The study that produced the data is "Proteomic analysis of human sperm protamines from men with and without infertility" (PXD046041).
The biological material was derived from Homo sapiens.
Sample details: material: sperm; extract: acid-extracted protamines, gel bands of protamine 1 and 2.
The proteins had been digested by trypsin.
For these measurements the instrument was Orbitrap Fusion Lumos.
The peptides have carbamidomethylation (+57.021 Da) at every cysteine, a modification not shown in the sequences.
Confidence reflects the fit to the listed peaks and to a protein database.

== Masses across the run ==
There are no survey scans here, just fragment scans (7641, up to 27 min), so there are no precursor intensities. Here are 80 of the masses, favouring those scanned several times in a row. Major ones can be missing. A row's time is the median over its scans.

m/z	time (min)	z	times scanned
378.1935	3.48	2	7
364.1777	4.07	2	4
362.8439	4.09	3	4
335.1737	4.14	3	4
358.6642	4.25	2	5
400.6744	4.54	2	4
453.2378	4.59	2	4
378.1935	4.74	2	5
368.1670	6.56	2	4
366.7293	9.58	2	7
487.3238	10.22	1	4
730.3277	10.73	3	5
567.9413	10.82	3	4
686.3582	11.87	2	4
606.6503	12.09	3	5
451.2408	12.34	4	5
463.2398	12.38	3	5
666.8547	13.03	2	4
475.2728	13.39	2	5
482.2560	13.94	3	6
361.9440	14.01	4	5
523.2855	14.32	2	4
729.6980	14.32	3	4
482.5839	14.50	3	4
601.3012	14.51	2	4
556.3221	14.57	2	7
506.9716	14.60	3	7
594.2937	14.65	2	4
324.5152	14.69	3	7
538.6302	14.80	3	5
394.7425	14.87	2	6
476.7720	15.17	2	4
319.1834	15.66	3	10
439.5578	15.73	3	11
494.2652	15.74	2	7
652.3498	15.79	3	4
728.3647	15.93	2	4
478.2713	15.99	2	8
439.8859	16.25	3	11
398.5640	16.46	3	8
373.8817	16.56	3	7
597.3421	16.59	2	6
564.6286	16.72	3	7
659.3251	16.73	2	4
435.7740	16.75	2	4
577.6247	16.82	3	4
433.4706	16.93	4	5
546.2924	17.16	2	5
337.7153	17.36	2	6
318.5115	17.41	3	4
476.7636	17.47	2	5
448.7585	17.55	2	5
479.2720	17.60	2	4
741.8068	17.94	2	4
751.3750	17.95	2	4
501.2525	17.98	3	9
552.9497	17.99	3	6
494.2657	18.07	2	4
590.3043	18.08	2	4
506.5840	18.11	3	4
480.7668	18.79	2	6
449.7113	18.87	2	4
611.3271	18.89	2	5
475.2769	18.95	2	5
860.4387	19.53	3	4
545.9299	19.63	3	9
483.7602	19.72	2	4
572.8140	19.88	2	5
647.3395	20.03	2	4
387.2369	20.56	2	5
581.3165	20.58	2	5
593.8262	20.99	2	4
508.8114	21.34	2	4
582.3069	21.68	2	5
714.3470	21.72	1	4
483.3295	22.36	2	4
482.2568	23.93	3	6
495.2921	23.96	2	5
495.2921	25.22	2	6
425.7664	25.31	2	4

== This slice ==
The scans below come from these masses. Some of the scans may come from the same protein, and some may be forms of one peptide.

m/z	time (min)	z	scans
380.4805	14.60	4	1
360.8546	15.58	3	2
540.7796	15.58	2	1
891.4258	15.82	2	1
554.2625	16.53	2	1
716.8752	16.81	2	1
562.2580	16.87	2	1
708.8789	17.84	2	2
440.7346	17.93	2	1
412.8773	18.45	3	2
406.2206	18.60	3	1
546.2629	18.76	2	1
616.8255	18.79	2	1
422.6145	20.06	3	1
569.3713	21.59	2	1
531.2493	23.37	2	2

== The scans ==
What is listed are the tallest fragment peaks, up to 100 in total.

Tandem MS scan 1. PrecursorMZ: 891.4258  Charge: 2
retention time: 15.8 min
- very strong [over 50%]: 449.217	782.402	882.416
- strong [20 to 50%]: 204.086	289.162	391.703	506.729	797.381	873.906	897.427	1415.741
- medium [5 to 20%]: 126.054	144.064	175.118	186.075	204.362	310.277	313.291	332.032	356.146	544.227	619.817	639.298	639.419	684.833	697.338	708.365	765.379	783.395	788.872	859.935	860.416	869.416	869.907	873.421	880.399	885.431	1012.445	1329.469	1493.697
Assignment: TSPEELLN[Deamidated]DHARENR 0.99
Source protein: Sperm protein associated with the nucleus on the X chromosome B1 (SPANXB1, Q9NS25) (or a close relative)
Fragment ions:
449.217	y7++
882.416	precursor-H2O++
782.402	y6
897.427	y7
797.381	y13++
506.729	y8++
289.162	y2
175.118	y1
788.872	y13-NH3++
356.146	int. PEE
697.338	int. PEELLN[Deamidated]
885.431	b8
765.379	y6-NH3
639.298	b6-H2O
1012.445	y8
880.399	y7-NH3
619.817	y10++
1493.697	b13
544.227	b5

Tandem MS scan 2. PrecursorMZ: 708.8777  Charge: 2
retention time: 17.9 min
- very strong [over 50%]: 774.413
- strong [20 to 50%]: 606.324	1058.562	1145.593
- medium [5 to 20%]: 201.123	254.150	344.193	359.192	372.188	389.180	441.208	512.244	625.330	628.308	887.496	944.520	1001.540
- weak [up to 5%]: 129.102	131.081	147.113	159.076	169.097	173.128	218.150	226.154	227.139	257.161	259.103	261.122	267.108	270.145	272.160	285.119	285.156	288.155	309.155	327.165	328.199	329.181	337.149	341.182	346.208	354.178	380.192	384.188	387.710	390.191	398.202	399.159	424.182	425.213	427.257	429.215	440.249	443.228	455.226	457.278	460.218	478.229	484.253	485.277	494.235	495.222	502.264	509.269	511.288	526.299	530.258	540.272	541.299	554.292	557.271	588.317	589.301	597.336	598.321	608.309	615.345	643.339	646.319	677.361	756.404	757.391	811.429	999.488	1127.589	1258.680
Assignment: ASISGGGLPAPYQAK 0.99
Source protein: Carbonic anhydrase 4 (CA4, P22748)
Fragment ions:
774.413	y7
606.324	y5
1145.593	y12
1058.562	y11
254.150	b3-H2O
1001.540	y10
944.520	y9
512.244	b7-H2O
201.123	y2-NH3
389.180	int. PYQ
625.330	b8-H2O
359.192	b4
887.496	y8
628.308	int. PAPYQA
615.345	a8
677.361	y6
346.208	y3
557.271	int. PAPYQ
218.150	y2
159.076	b2
530.258	b7
460.218	int. APYQ
259.103	int. SGGG
272.160	b3
341.182	b4-H2O
643.339	b8
288.155	int. SIS
387.710	y7++
398.202	b5-H2O
328.199	y3-H2O
329.181	y3-NH3
147.113	y1
270.145	int. SIS-H2O
757.391	y7-NH3
509.269	y4
589.301	y5-NH3
1127.589	y12-H2O
502.264	a7
261.122	int. PY
429.215	int. PAPY
169.097	int. PA
455.226	b6-H2O
811.429	b10
1258.680	y13
131.081	a2
129.102	y1-H2O
285.156	int. GGGL

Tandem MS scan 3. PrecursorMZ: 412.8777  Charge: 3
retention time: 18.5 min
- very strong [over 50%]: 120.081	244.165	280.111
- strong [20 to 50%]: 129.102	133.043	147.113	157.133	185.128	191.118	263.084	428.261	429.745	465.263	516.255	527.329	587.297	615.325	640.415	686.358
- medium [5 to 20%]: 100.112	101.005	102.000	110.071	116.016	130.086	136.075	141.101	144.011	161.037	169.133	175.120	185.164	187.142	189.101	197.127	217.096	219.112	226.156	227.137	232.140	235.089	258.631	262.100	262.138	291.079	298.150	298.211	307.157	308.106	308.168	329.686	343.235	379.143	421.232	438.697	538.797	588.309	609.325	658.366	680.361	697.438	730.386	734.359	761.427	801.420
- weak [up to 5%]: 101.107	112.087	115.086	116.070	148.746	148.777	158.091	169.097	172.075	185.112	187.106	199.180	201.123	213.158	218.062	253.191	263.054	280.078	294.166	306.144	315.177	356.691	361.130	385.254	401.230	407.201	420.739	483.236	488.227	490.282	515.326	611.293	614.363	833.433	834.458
Assignment: CFAPFRDVPK 0.99
Source protein: FMR1 neighbor protein (FMR1NB, Q8N0W7)
Fragment ions:
120.081	imm F
280.111	a2
244.165	y2
429.745	y7++
133.043	a1
516.255	int. PFRD
129.102	y1-H2O
615.325	int. PFRDV
147.113	y1
465.263	y8++
226.156	y2-H2O
308.106	b2
130.086	y1-NH3
379.143	b3
438.697	b7-H2O++
421.232	y7-NH3++
761.427	y6
343.235	y3
227.137	y2-NH3
538.797	y9++
101.107	imm K
420.739	y7-H2O++
112.087	imm R-NH3
407.201	precursor-NH3+++
401.230	int. PFR
361.130	b3-H2O
614.363	y5
488.227	b8-H2O++

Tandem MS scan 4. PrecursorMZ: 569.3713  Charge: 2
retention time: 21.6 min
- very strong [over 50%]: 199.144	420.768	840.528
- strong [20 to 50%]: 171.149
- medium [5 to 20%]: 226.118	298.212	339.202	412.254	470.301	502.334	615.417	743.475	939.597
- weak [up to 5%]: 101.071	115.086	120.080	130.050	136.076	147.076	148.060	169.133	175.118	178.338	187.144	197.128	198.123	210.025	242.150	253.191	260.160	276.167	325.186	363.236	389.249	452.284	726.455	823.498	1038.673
Assignment: VVVPQIIITR 0.99
Source protein: Spermatogenesis-associated protein 33 (SPATA33, Q96N06)
Fragment ions:
840.528	y7
199.144	b2
420.768	y7++
171.149	a2
939.597	y8
615.417	y5
226.118	int. PQ
470.301	y8++
502.334	y4
743.475	y6
412.254	y7-NH3++
298.212	b3
339.202	int. PQI
389.249	y3
198.123	int. PQ-CO
175.118	y1
452.284	int. PQII
276.167	y2
169.133	int. VP-CO
363.236	y6-H2O++
197.128	int. VP
101.071	imm Q
823.498	y7-NH3
1038.673	y9
242.150	int. QI
325.186	int. VPQ
726.455	y6-NH3

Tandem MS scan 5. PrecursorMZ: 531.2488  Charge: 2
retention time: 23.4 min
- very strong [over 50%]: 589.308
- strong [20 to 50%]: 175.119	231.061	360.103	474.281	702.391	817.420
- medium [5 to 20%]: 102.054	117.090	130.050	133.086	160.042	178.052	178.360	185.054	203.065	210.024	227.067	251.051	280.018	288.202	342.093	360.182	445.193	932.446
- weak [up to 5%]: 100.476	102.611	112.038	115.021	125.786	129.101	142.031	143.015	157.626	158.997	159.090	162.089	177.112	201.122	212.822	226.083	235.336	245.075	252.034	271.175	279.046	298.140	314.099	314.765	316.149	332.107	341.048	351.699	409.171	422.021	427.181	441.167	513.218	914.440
Assignment: [Acetyl]-SDDIDWLR 0.99
Source protein: A-kinase anchor protein 4 (AKAP4, Q5JQC9)
Fragment ions:
589.308	y4
702.391	y5
474.281	y3
231.061	int. DD
175.119	y1
817.420	y6
360.103	b3
932.446	y7
227.067	b2-H2O
288.202	y2
130.050	b1
203.065	int. DD-CO
342.093	b3-H2O
102.054	a1
245.075	b2
332.107	a3
159.090	imm W
271.175	y2-NH3
351.699	y5++
914.440	y7-H2O

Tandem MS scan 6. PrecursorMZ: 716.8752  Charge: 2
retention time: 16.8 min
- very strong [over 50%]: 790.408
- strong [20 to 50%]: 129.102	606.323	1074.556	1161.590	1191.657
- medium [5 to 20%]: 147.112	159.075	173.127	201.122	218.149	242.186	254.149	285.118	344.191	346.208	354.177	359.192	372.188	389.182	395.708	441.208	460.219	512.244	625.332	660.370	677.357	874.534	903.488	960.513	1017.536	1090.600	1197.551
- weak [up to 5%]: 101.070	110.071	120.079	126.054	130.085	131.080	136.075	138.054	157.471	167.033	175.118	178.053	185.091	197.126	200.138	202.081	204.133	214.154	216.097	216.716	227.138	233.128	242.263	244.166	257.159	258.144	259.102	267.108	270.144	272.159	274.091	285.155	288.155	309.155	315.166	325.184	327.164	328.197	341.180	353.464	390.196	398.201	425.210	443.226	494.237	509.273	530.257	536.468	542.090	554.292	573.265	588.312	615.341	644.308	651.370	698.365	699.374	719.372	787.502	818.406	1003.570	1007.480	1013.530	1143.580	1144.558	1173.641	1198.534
Compared with scan 2, the neutral mass is about 15.99 Da heavier. The peaks in common include that scan's b4, b7, y1, y2, y3, y4, y5 and y6. Moved by the same mass, divided by the ion's charge: that scan's y7 to 790.408, y7++ to 395.708, y8 to 903.488, y9 to 960.513, y10 to 1017.536.
Assignment: ASISGGGLP[Oxidation]APYQAK 0.90
Source protein: Carbonic anhydrase 4 (CA4, P22748)
Fragment ions:
790.408	y7
606.323	y5
1161.590	y12
129.102	y1-H2O
1074.556	y11
254.149	b3-H2O
1017.536	y10
960.513	y9
389.182	int. PYQ
201.122	y2-NH3
512.244	b7-H2O
147.112	y1
677.357	y6
359.192	b4
460.219	int. APYQ
346.208	y3
395.708	y7++
625.332	b8-H2O
218.149	y2
159.075	b2
903.488	y8
573.265	int. P[Oxidation]APYQ
130.085	y1-NH3
259.102	int. SGGG
341.180	b4-H2O
1143.580	y12-H2O
270.144	int. SIS-H2O
244.166	a3
509.273	y4
288.155	int. SIS
272.159	b3
398.201	b5-H2O
530.257	b7
136.075	imm Y
227.138	int. LP[Oxidation]
131.080	a2
185.091	int. P[Oxidation]A
328.197	y3-H2O
101.070	imm Q
1144.558	y12-NH3
315.166	int. ISGG
200.138	y2-H2O
258.144	int. ISG
202.081	int. SGG
285.155	int. GGGL

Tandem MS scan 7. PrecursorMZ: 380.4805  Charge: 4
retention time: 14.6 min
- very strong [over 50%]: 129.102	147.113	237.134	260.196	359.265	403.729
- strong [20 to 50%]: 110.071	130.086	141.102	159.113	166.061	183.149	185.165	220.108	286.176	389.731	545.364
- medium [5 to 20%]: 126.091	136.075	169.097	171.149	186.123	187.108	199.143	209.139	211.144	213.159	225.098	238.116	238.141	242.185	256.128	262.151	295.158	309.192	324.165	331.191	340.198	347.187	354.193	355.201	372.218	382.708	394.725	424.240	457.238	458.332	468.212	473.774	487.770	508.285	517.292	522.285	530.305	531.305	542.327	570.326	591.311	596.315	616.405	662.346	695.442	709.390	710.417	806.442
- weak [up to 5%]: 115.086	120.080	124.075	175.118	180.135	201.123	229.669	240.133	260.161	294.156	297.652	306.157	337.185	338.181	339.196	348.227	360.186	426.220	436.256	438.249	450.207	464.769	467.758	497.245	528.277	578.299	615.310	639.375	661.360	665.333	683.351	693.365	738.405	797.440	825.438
Assignment: VHSSGKPIPASVVLK 0.99
Source protein: A-kinase anchor protein 4 (AKAP4, Q5JQC9)
Fragment ions:
403.729	b8++
237.134	b2
147.113	y1
260.196	y2
129.102	y1-H2O
359.265	y3
183.149	int. PI-CO
130.086	y1-NH3
545.364	y5
141.102	int. PA-CO
110.071	imm H
159.113	int. SV-CO
286.176	int. SVV
185.165	int. VL-CO
187.108	int. SV
169.097	int. PA
596.315	b6
209.139	a2
458.332	y4
347.187	b7++
324.165	b3
211.144	int. PI
394.725	b8-H2O++
242.185	y2-H2O
695.442	y7-H2O
199.143	int. VV
806.442	b8
616.405	y6
171.149	int. VV-CO
186.123	int. GK
487.770	b10++
710.417	y14++
468.212	b5
213.159	int. VL
225.098	int. HS
238.116	int. PAS-H2O
522.285	b11-H2O++
256.128	int. PAS
360.186	int. SSGK
338.181	b7-H2O++
306.157	b3-H2O
229.669	y4++
180.135	y3++
348.227	y7-H2O++
578.299	b6-H2O
693.365	b7
450.207	b5-H2O

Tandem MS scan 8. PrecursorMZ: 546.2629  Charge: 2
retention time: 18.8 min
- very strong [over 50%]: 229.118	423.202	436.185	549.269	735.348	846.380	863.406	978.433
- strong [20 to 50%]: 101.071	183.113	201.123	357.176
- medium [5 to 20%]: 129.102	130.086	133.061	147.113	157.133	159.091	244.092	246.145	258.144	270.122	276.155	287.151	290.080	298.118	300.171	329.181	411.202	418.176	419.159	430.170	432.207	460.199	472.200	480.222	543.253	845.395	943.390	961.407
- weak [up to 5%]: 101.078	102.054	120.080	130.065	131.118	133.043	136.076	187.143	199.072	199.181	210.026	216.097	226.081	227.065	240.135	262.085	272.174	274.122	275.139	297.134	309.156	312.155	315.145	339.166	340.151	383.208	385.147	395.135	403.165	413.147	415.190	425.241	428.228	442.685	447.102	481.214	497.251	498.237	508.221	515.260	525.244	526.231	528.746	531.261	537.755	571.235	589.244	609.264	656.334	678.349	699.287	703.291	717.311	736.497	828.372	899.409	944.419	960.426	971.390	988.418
Assignment: LDQWLCEK 0.99
Source protein: Alpha-lactalbumin (LALBA, P00711, Bos taurus), a common contaminant
Fragment ions:
735.348	y5
436.185	y3
978.433	y7
549.269	y4
423.202	y6-H2O++
846.380	y6-NH3
229.118	b2
863.406	y6
201.123	a2
101.071	imm Q
357.176	b3
276.155	y2
244.092	int. DQ
147.113	y1
961.407	y7-NH3
543.253	b4
845.395	y6-H2O
258.144	y2-H2O
129.102	y1-H2O
430.170	int. DQW
290.080	int. CE
130.086	y1-NH3
418.176	y3-H2O
432.207	y6++
419.159	y3-NH3
460.199	int. WLC
287.151	int. QW-CO
300.171	int. WL
159.091	imm W
329.181	a3
515.260	a4
960.426	y7-H2O
315.145	int. QW
403.165	int. LCE
274.122	int. LC
133.043	imm C(cam)
272.174	int. WL-CO
428.228	int. QWL
262.085	int. CE-CO
656.334	b5
589.244	int. WLCE
525.244	b4-H2O
339.166	b3-H2O
340.151	b3-NH3
531.261	y4-H2O
275.139	y4++
102.054	imm E
216.097	int. DQ-CO
526.231	b4-NH3

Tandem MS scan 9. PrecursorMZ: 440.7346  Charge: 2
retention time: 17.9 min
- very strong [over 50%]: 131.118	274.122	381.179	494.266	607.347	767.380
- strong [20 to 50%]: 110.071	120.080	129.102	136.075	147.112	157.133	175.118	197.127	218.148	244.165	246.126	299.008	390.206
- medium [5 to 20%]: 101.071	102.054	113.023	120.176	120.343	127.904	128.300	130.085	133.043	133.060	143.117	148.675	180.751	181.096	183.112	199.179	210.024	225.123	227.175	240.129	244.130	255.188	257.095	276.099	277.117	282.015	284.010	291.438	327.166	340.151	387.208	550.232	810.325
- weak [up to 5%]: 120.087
Assignment: LCLIM[Dioxidation]AK 0.90
Source protein: A-kinase anchor protein 4 (AKAP4, Q5JQC9)
Fragment ions:
607.347	y5
767.380	y6
381.179	y3
274.122	b2
494.266	y4
129.102	y1-H2O
246.126	a2
147.112	y1
390.206	int. LIM[Dioxidation]
218.148	y2
130.085	y1-NH3
227.175	int. LI
199.179	int. LI-CO
550.232	int. CLIM[Dioxidation]
387.208	b3
133.043	imm C(cam)

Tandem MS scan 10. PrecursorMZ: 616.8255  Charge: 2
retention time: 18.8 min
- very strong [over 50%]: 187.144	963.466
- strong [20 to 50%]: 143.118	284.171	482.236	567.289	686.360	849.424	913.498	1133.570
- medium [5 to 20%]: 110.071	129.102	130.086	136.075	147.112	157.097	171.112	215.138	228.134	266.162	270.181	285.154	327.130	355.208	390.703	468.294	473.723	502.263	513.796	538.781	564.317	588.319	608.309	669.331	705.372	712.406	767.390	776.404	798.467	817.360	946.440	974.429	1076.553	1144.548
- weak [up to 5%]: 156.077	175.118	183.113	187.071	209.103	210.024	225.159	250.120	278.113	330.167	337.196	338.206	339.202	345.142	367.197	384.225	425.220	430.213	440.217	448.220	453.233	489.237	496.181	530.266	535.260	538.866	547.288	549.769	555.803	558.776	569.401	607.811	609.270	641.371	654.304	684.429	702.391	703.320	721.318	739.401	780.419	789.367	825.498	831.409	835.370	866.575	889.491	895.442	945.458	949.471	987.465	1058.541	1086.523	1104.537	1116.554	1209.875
Assignment: VGINYW[Dioxidation]LAHK 0.90
Source protein: Alpha-lactalbumin (LALBA, P00711, Bos taurus), a common contaminant
Fragment ions:
963.466	y7
849.424	y6
1133.570	y9
567.289	y9++
482.236	y7++
686.360	y5
284.171	y2
143.118	int. GI-CO
538.781	y8++
355.208	y3
147.112	y1
157.097	b2
270.181	b3
946.440	y7-NH3
608.309	precursor-NH3++
266.162	y2-H2O
468.294	y4
669.331	y5-NH3
228.134	int. IN
129.102	a2
1076.553	y8
285.154	int. GIN
171.112	int. GI
130.086	y1-NH3
136.075	imm Y
473.723	y7-NH3++
110.071	imm H
250.120	int. NY-CO
337.196	y3-H2O
384.225	b4
558.776	y9-NH3++
278.113	int. NY
448.220	int. GINY
530.266	b5-NH3
1116.554	y9-NH3
496.181	int. NYW[Dioxidation]
547.288	b5
609.270	int. INYW[Dioxidation]
367.197	b4-NH3
425.220	y6++
209.103	int. AH
949.471	b8
535.260	b9-NH3++

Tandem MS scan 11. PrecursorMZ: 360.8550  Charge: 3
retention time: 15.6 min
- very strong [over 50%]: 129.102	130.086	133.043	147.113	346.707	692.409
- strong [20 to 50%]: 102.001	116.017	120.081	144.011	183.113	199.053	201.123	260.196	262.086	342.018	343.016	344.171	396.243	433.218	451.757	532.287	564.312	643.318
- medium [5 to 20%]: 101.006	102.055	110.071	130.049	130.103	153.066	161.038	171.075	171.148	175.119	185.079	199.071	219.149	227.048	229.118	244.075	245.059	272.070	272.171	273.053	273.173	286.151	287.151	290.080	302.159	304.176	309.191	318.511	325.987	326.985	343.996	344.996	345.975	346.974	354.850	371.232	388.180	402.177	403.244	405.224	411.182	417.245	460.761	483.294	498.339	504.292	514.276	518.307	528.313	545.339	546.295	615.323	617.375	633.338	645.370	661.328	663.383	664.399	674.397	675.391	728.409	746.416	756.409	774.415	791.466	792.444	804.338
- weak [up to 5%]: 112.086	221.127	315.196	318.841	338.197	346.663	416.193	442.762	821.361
Assignment: CEVFRELK 0.99
Source protein: Alpha-lactalbumin (LALBA, P00711, Bos taurus), a common contaminant
Fragment ions:
129.102	y1-H2O
147.113	y1
130.086	y1-NH3
692.409	y5
346.707	y5++
133.043	a1
120.081	imm F
260.196	y2
396.243	y6++
532.287	int. EVFR
262.086	a2
451.757	y7-H2O++
433.218	int. FRE
102.055	imm E
290.080	b2
545.339	y4
273.173	y4++
674.397	y5-H2O
402.177	b6-H2O++
371.232	y3-H2O
528.313	y4-NH3
354.850	precursor-H2O+++
403.244	int. VFR
272.070	b2-H2O
460.761	y7++
411.182	b6++
804.338	b6-NH3
346.663	b5++
821.361	b6
112.086	imm R-NH3
338.197	y5-NH3++

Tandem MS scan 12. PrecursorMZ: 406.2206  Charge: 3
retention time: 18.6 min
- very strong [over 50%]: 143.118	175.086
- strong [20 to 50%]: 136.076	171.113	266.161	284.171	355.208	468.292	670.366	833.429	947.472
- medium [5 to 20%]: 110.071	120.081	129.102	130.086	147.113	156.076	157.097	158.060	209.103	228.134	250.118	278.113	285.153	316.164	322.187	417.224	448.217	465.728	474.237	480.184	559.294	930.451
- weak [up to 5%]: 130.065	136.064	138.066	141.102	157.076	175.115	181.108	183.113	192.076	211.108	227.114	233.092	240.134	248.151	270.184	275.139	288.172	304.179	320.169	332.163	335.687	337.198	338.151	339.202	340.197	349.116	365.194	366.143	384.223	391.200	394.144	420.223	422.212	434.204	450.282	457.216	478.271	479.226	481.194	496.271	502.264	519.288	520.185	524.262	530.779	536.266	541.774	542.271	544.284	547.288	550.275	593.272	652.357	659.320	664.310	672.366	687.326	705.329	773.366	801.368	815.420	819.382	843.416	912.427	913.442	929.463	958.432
Compared with scan 10, this peptide measures about 16.00 Da lighter. The peaks in common include that scan's b2, b3, b4, b5, y1, y2, y3 and y4. Moved by the same mass, divided by the ion's charge: scan 10's y5 to 670.366, y6 to 833.429, y7 to 947.472, y7++ to 474.237, y8++ to 530.779.
Assignment: VGINYW[Oxidation]LAHK 0.90
Source protein: Alpha-lactalbumin (LALBA, P00711, Bos taurus), a common contaminant
Fragment ions:
143.118	int. GI-CO
947.472	y7
284.171	y2
468.292	y4
670.366	y5
355.208	y3
171.113	int. GI
833.429	y6
136.076	imm Y
266.161	y2-H2O
209.103	int. AH
250.118	int. NY-CO
285.153	int. GIN
110.071	imm H
129.102	a2
322.187	int. LAH
474.237	y7++
147.113	y1
930.451	y7-NH3
480.184	int. NYW[Oxidation]
157.097	b2
130.086	y1-NH3
228.134	int. IN
559.294	y9++
465.728	y7-NH3++
278.113	int. NY
448.217	int. GINY
316.164	int. W[Oxidation]L
366.143	int. YW[Oxidation]
450.282	y4-H2O
384.223	b4
337.198	y3-H2O
547.288	b5
524.262	int. W[Oxidation]LAH
530.779	y8++
593.272	int. INYW[Oxidation]
181.108	int. AH-CO
479.226	int. YW[Oxidation]L
288.172	int. W[Oxidation]L-CO
335.687	y5++
391.200	int. INY
270.184	b3
338.151	int. YW[Oxidation]-CO

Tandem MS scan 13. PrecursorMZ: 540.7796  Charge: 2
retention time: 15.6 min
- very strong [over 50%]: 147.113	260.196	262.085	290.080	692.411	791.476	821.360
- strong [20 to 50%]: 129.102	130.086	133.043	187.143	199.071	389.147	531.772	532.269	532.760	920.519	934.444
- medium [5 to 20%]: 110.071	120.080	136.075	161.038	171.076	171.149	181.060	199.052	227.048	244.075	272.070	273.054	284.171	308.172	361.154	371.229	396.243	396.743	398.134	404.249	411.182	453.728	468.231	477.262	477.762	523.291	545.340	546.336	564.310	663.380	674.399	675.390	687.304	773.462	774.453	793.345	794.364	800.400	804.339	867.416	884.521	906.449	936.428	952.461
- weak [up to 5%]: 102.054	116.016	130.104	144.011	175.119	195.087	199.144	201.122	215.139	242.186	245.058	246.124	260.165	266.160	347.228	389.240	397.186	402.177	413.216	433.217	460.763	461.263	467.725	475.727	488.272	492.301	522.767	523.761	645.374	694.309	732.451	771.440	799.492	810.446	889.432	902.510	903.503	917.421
Same neutral mass as scan 11, at another charge and at about the same time. Recurring here: scan 11's b6, b6++, y1, y2, y4, y5, y6++ and y7++.
Assignment: CEVFRELK 0.99
Source protein: Alpha-lactalbumin (LALBA, P00711, Bos taurus), a common contaminant
Fragment ions:
791.476	y6
290.080	b2
262.085	a2
147.113	y1
821.360	b6
692.411	y5
260.196	y2
532.269	precursor-NH3++
129.102	y1-H2O
934.444	b7
133.043	a1
130.086	y1-NH3
389.147	b3
531.772	precursor-H2O++
920.519	y7
411.182	b6++
906.449	a7
545.340	y4
774.453	y6-NH3
674.399	y5-H2O
773.462	y6-H2O
361.154	a3
272.070	b2-H2O
804.339	b6-NH3
371.229	y3-H2O
120.080	imm F
396.243	y6++
917.421	b7-NH3
242.186	y2-H2O
461.263	y7++ 13C
902.510	y7-H2O
102.054	imm E
460.763	y7++
467.725	b7++
433.217	int. FRE
402.177	b6-H2O++
130.104	y1-H2O 13C
389.240	y3

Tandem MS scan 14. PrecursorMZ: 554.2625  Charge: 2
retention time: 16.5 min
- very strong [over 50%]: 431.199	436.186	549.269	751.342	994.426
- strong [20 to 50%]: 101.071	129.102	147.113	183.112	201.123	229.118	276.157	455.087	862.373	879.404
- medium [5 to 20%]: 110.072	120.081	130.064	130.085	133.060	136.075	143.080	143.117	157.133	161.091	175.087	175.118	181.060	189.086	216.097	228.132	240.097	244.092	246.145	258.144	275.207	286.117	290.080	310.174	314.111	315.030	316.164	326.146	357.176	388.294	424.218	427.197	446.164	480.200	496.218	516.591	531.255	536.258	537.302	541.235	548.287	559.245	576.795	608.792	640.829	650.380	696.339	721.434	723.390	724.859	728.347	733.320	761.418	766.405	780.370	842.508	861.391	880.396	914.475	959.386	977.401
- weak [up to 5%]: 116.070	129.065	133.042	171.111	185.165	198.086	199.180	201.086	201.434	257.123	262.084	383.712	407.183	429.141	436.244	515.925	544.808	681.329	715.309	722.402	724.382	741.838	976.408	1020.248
Compared with scan 8, the neutral mass is about 16.00 Da heavier. Shared peaks include that scan's b2, b3, y1, y2, y3 and y4. Shifted by that mass: that scan's b4 to 559.245, y5 to 751.342, y6 to 879.404, y7 to 994.426.
Assignment: LDQW[Oxidation]LCEK 0.90
Source protein: Alpha-lactalbumin (LALBA, P00711, Bos taurus), a common contaminant
Fragment ions:
994.426	y7
436.186	y3
751.342	y5
549.269	y4
431.199	y6-H2O++
201.123	a2
879.404	y6
129.102	y1-H2O
862.373	y6-NH3
101.071	imm Q
229.118	b2
147.113	y1
276.157	y2
357.176	b3
258.144	y2-H2O
559.245	b4
861.391	y6-H2O
216.097	int. DQ-CO
130.085	y1-NH3
977.401	y7-NH3
290.080	int. CE
244.092	int. DQ
446.164	int. DQW[Oxidation]
531.255	y4-H2O
541.235	b4-H2O
316.164	int. W[Oxidation]L
262.084	int. CE-CO
133.042	imm C(cam)

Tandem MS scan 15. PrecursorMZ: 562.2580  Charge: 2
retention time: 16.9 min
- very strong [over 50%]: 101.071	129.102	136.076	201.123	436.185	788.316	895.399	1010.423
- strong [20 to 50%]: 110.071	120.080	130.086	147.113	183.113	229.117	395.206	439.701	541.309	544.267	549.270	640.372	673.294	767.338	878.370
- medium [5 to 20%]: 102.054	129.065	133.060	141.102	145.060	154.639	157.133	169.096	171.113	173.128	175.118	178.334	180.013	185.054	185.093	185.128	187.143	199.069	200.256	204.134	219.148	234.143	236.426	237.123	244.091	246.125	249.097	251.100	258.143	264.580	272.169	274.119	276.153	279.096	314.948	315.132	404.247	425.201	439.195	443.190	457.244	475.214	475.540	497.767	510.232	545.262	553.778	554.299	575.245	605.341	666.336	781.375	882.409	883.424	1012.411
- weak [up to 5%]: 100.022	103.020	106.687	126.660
Against scan 8, this peptide measures about 31.99 Da heavier. Recurring here: that scan's b2, y1, y2, y3 and y4. Moved by the same mass: scan 8's b4 to 575.245, y5 to 767.338, y6 to 895.399, y7 to 1010.423.
Assignment: LDQW[Dioxidation]LCEK 0.90
Source protein: Alpha-lactalbumin (LALBA, P00711, Bos taurus), a common contaminant
Fragment ions:
1010.423	y7
436.185	y3
895.399	y6
129.102	y1-H2O
201.123	a2
101.071	imm Q
147.113	y1
549.270	y4
229.117	b2
878.370	y6-NH3
767.338	y5
130.086	y1-NH3
276.153	y2
439.195	y6-H2O++
575.245	b4
258.143	y2-H2O
102.054	imm E

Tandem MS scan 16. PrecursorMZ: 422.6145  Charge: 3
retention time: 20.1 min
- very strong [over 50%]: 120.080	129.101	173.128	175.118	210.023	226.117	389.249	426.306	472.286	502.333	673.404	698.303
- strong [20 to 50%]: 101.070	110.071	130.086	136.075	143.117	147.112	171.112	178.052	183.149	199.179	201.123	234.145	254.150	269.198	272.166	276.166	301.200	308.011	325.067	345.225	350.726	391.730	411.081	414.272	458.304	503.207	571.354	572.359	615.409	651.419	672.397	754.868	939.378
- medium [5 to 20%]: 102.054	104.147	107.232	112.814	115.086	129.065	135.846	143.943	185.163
Relative to scan 4, this peptide measures about 128.09 Da heavier. Shared peaks include that scan's y1, y2, y3, y4 and y5. Shifted by that mass: scan 4's b3 to 426.306 (b4 here).
Assignment: KVVVPQIIITR 0.99
Source protein: Spermatogenesis-associated protein 33 (SPATA33, Q96N06)
Fragment ions:
175.118	y1
389.249	y3
502.333	y4
426.306	b4
615.409	y5
651.419	b6
101.070	imm Q
276.166	y2

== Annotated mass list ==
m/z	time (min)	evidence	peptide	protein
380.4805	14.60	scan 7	VHSSGKPIPASVVLK	AKAP4
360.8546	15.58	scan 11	CEVFRELK	LALBA of Bos taurus, a contaminant
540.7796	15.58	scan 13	CEVFRELK	LALBA of Bos taurus, a contaminant
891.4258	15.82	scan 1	TSPEELLN[Deamidated]DHARENR	SPANXB1 (or a close relative)
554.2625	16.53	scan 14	LDQW[Oxidation]LCEK	LALBA of Bos taurus, a contaminant
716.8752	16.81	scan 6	ASISGGGLP[Oxidation]APYQAK	CA4
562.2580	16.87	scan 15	LDQW[Dioxidation]LCEK	LALBA of Bos taurus, a contaminant
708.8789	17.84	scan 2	ASISGGGLPAPYQAK	CA4
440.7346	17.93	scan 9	LCLIM[Dioxidation]AK	AKAP4
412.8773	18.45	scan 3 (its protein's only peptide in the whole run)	CFAPFRDVPK	FMR1NB (rests on one peptide)
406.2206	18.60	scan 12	VGINYW[Oxidation]LAHK	LALBA of Bos taurus, a contaminant
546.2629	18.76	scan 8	LDQWLCEK	LALBA of Bos taurus, a contaminant
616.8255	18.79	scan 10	VGINYW[Dioxidation]LAHK	LALBA of Bos taurus, a contaminant
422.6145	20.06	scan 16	KVVVPQIIITR	SPATA33
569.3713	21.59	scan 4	VVVPQIIITR	SPATA33
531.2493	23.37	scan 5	[Acetyl]-SDDIDWLR	AKAP4

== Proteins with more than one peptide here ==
- Scans 4 and 16: 2 peptides of Spermatogenesis-associated protein 33 (SPATA33, Q96N06). These scans cover residues 82-92 of its 139 residues.
- Scans 5, 7 and 9: 3 peptides of A-kinase anchor protein 4 (AKAP4, Q5JQC9). These scans cover residues 11-18, 354-368 and 707-713 of its 854 residues.
- Scans 8, 10, 11, 12, 13, 14 and 15: 3 peptides of Alpha-lactalbumin (LALBA, P00711, Bos taurus), a common contaminant. These scans cover residues 25-32, 118-127 and 134-141 of its 142 residues.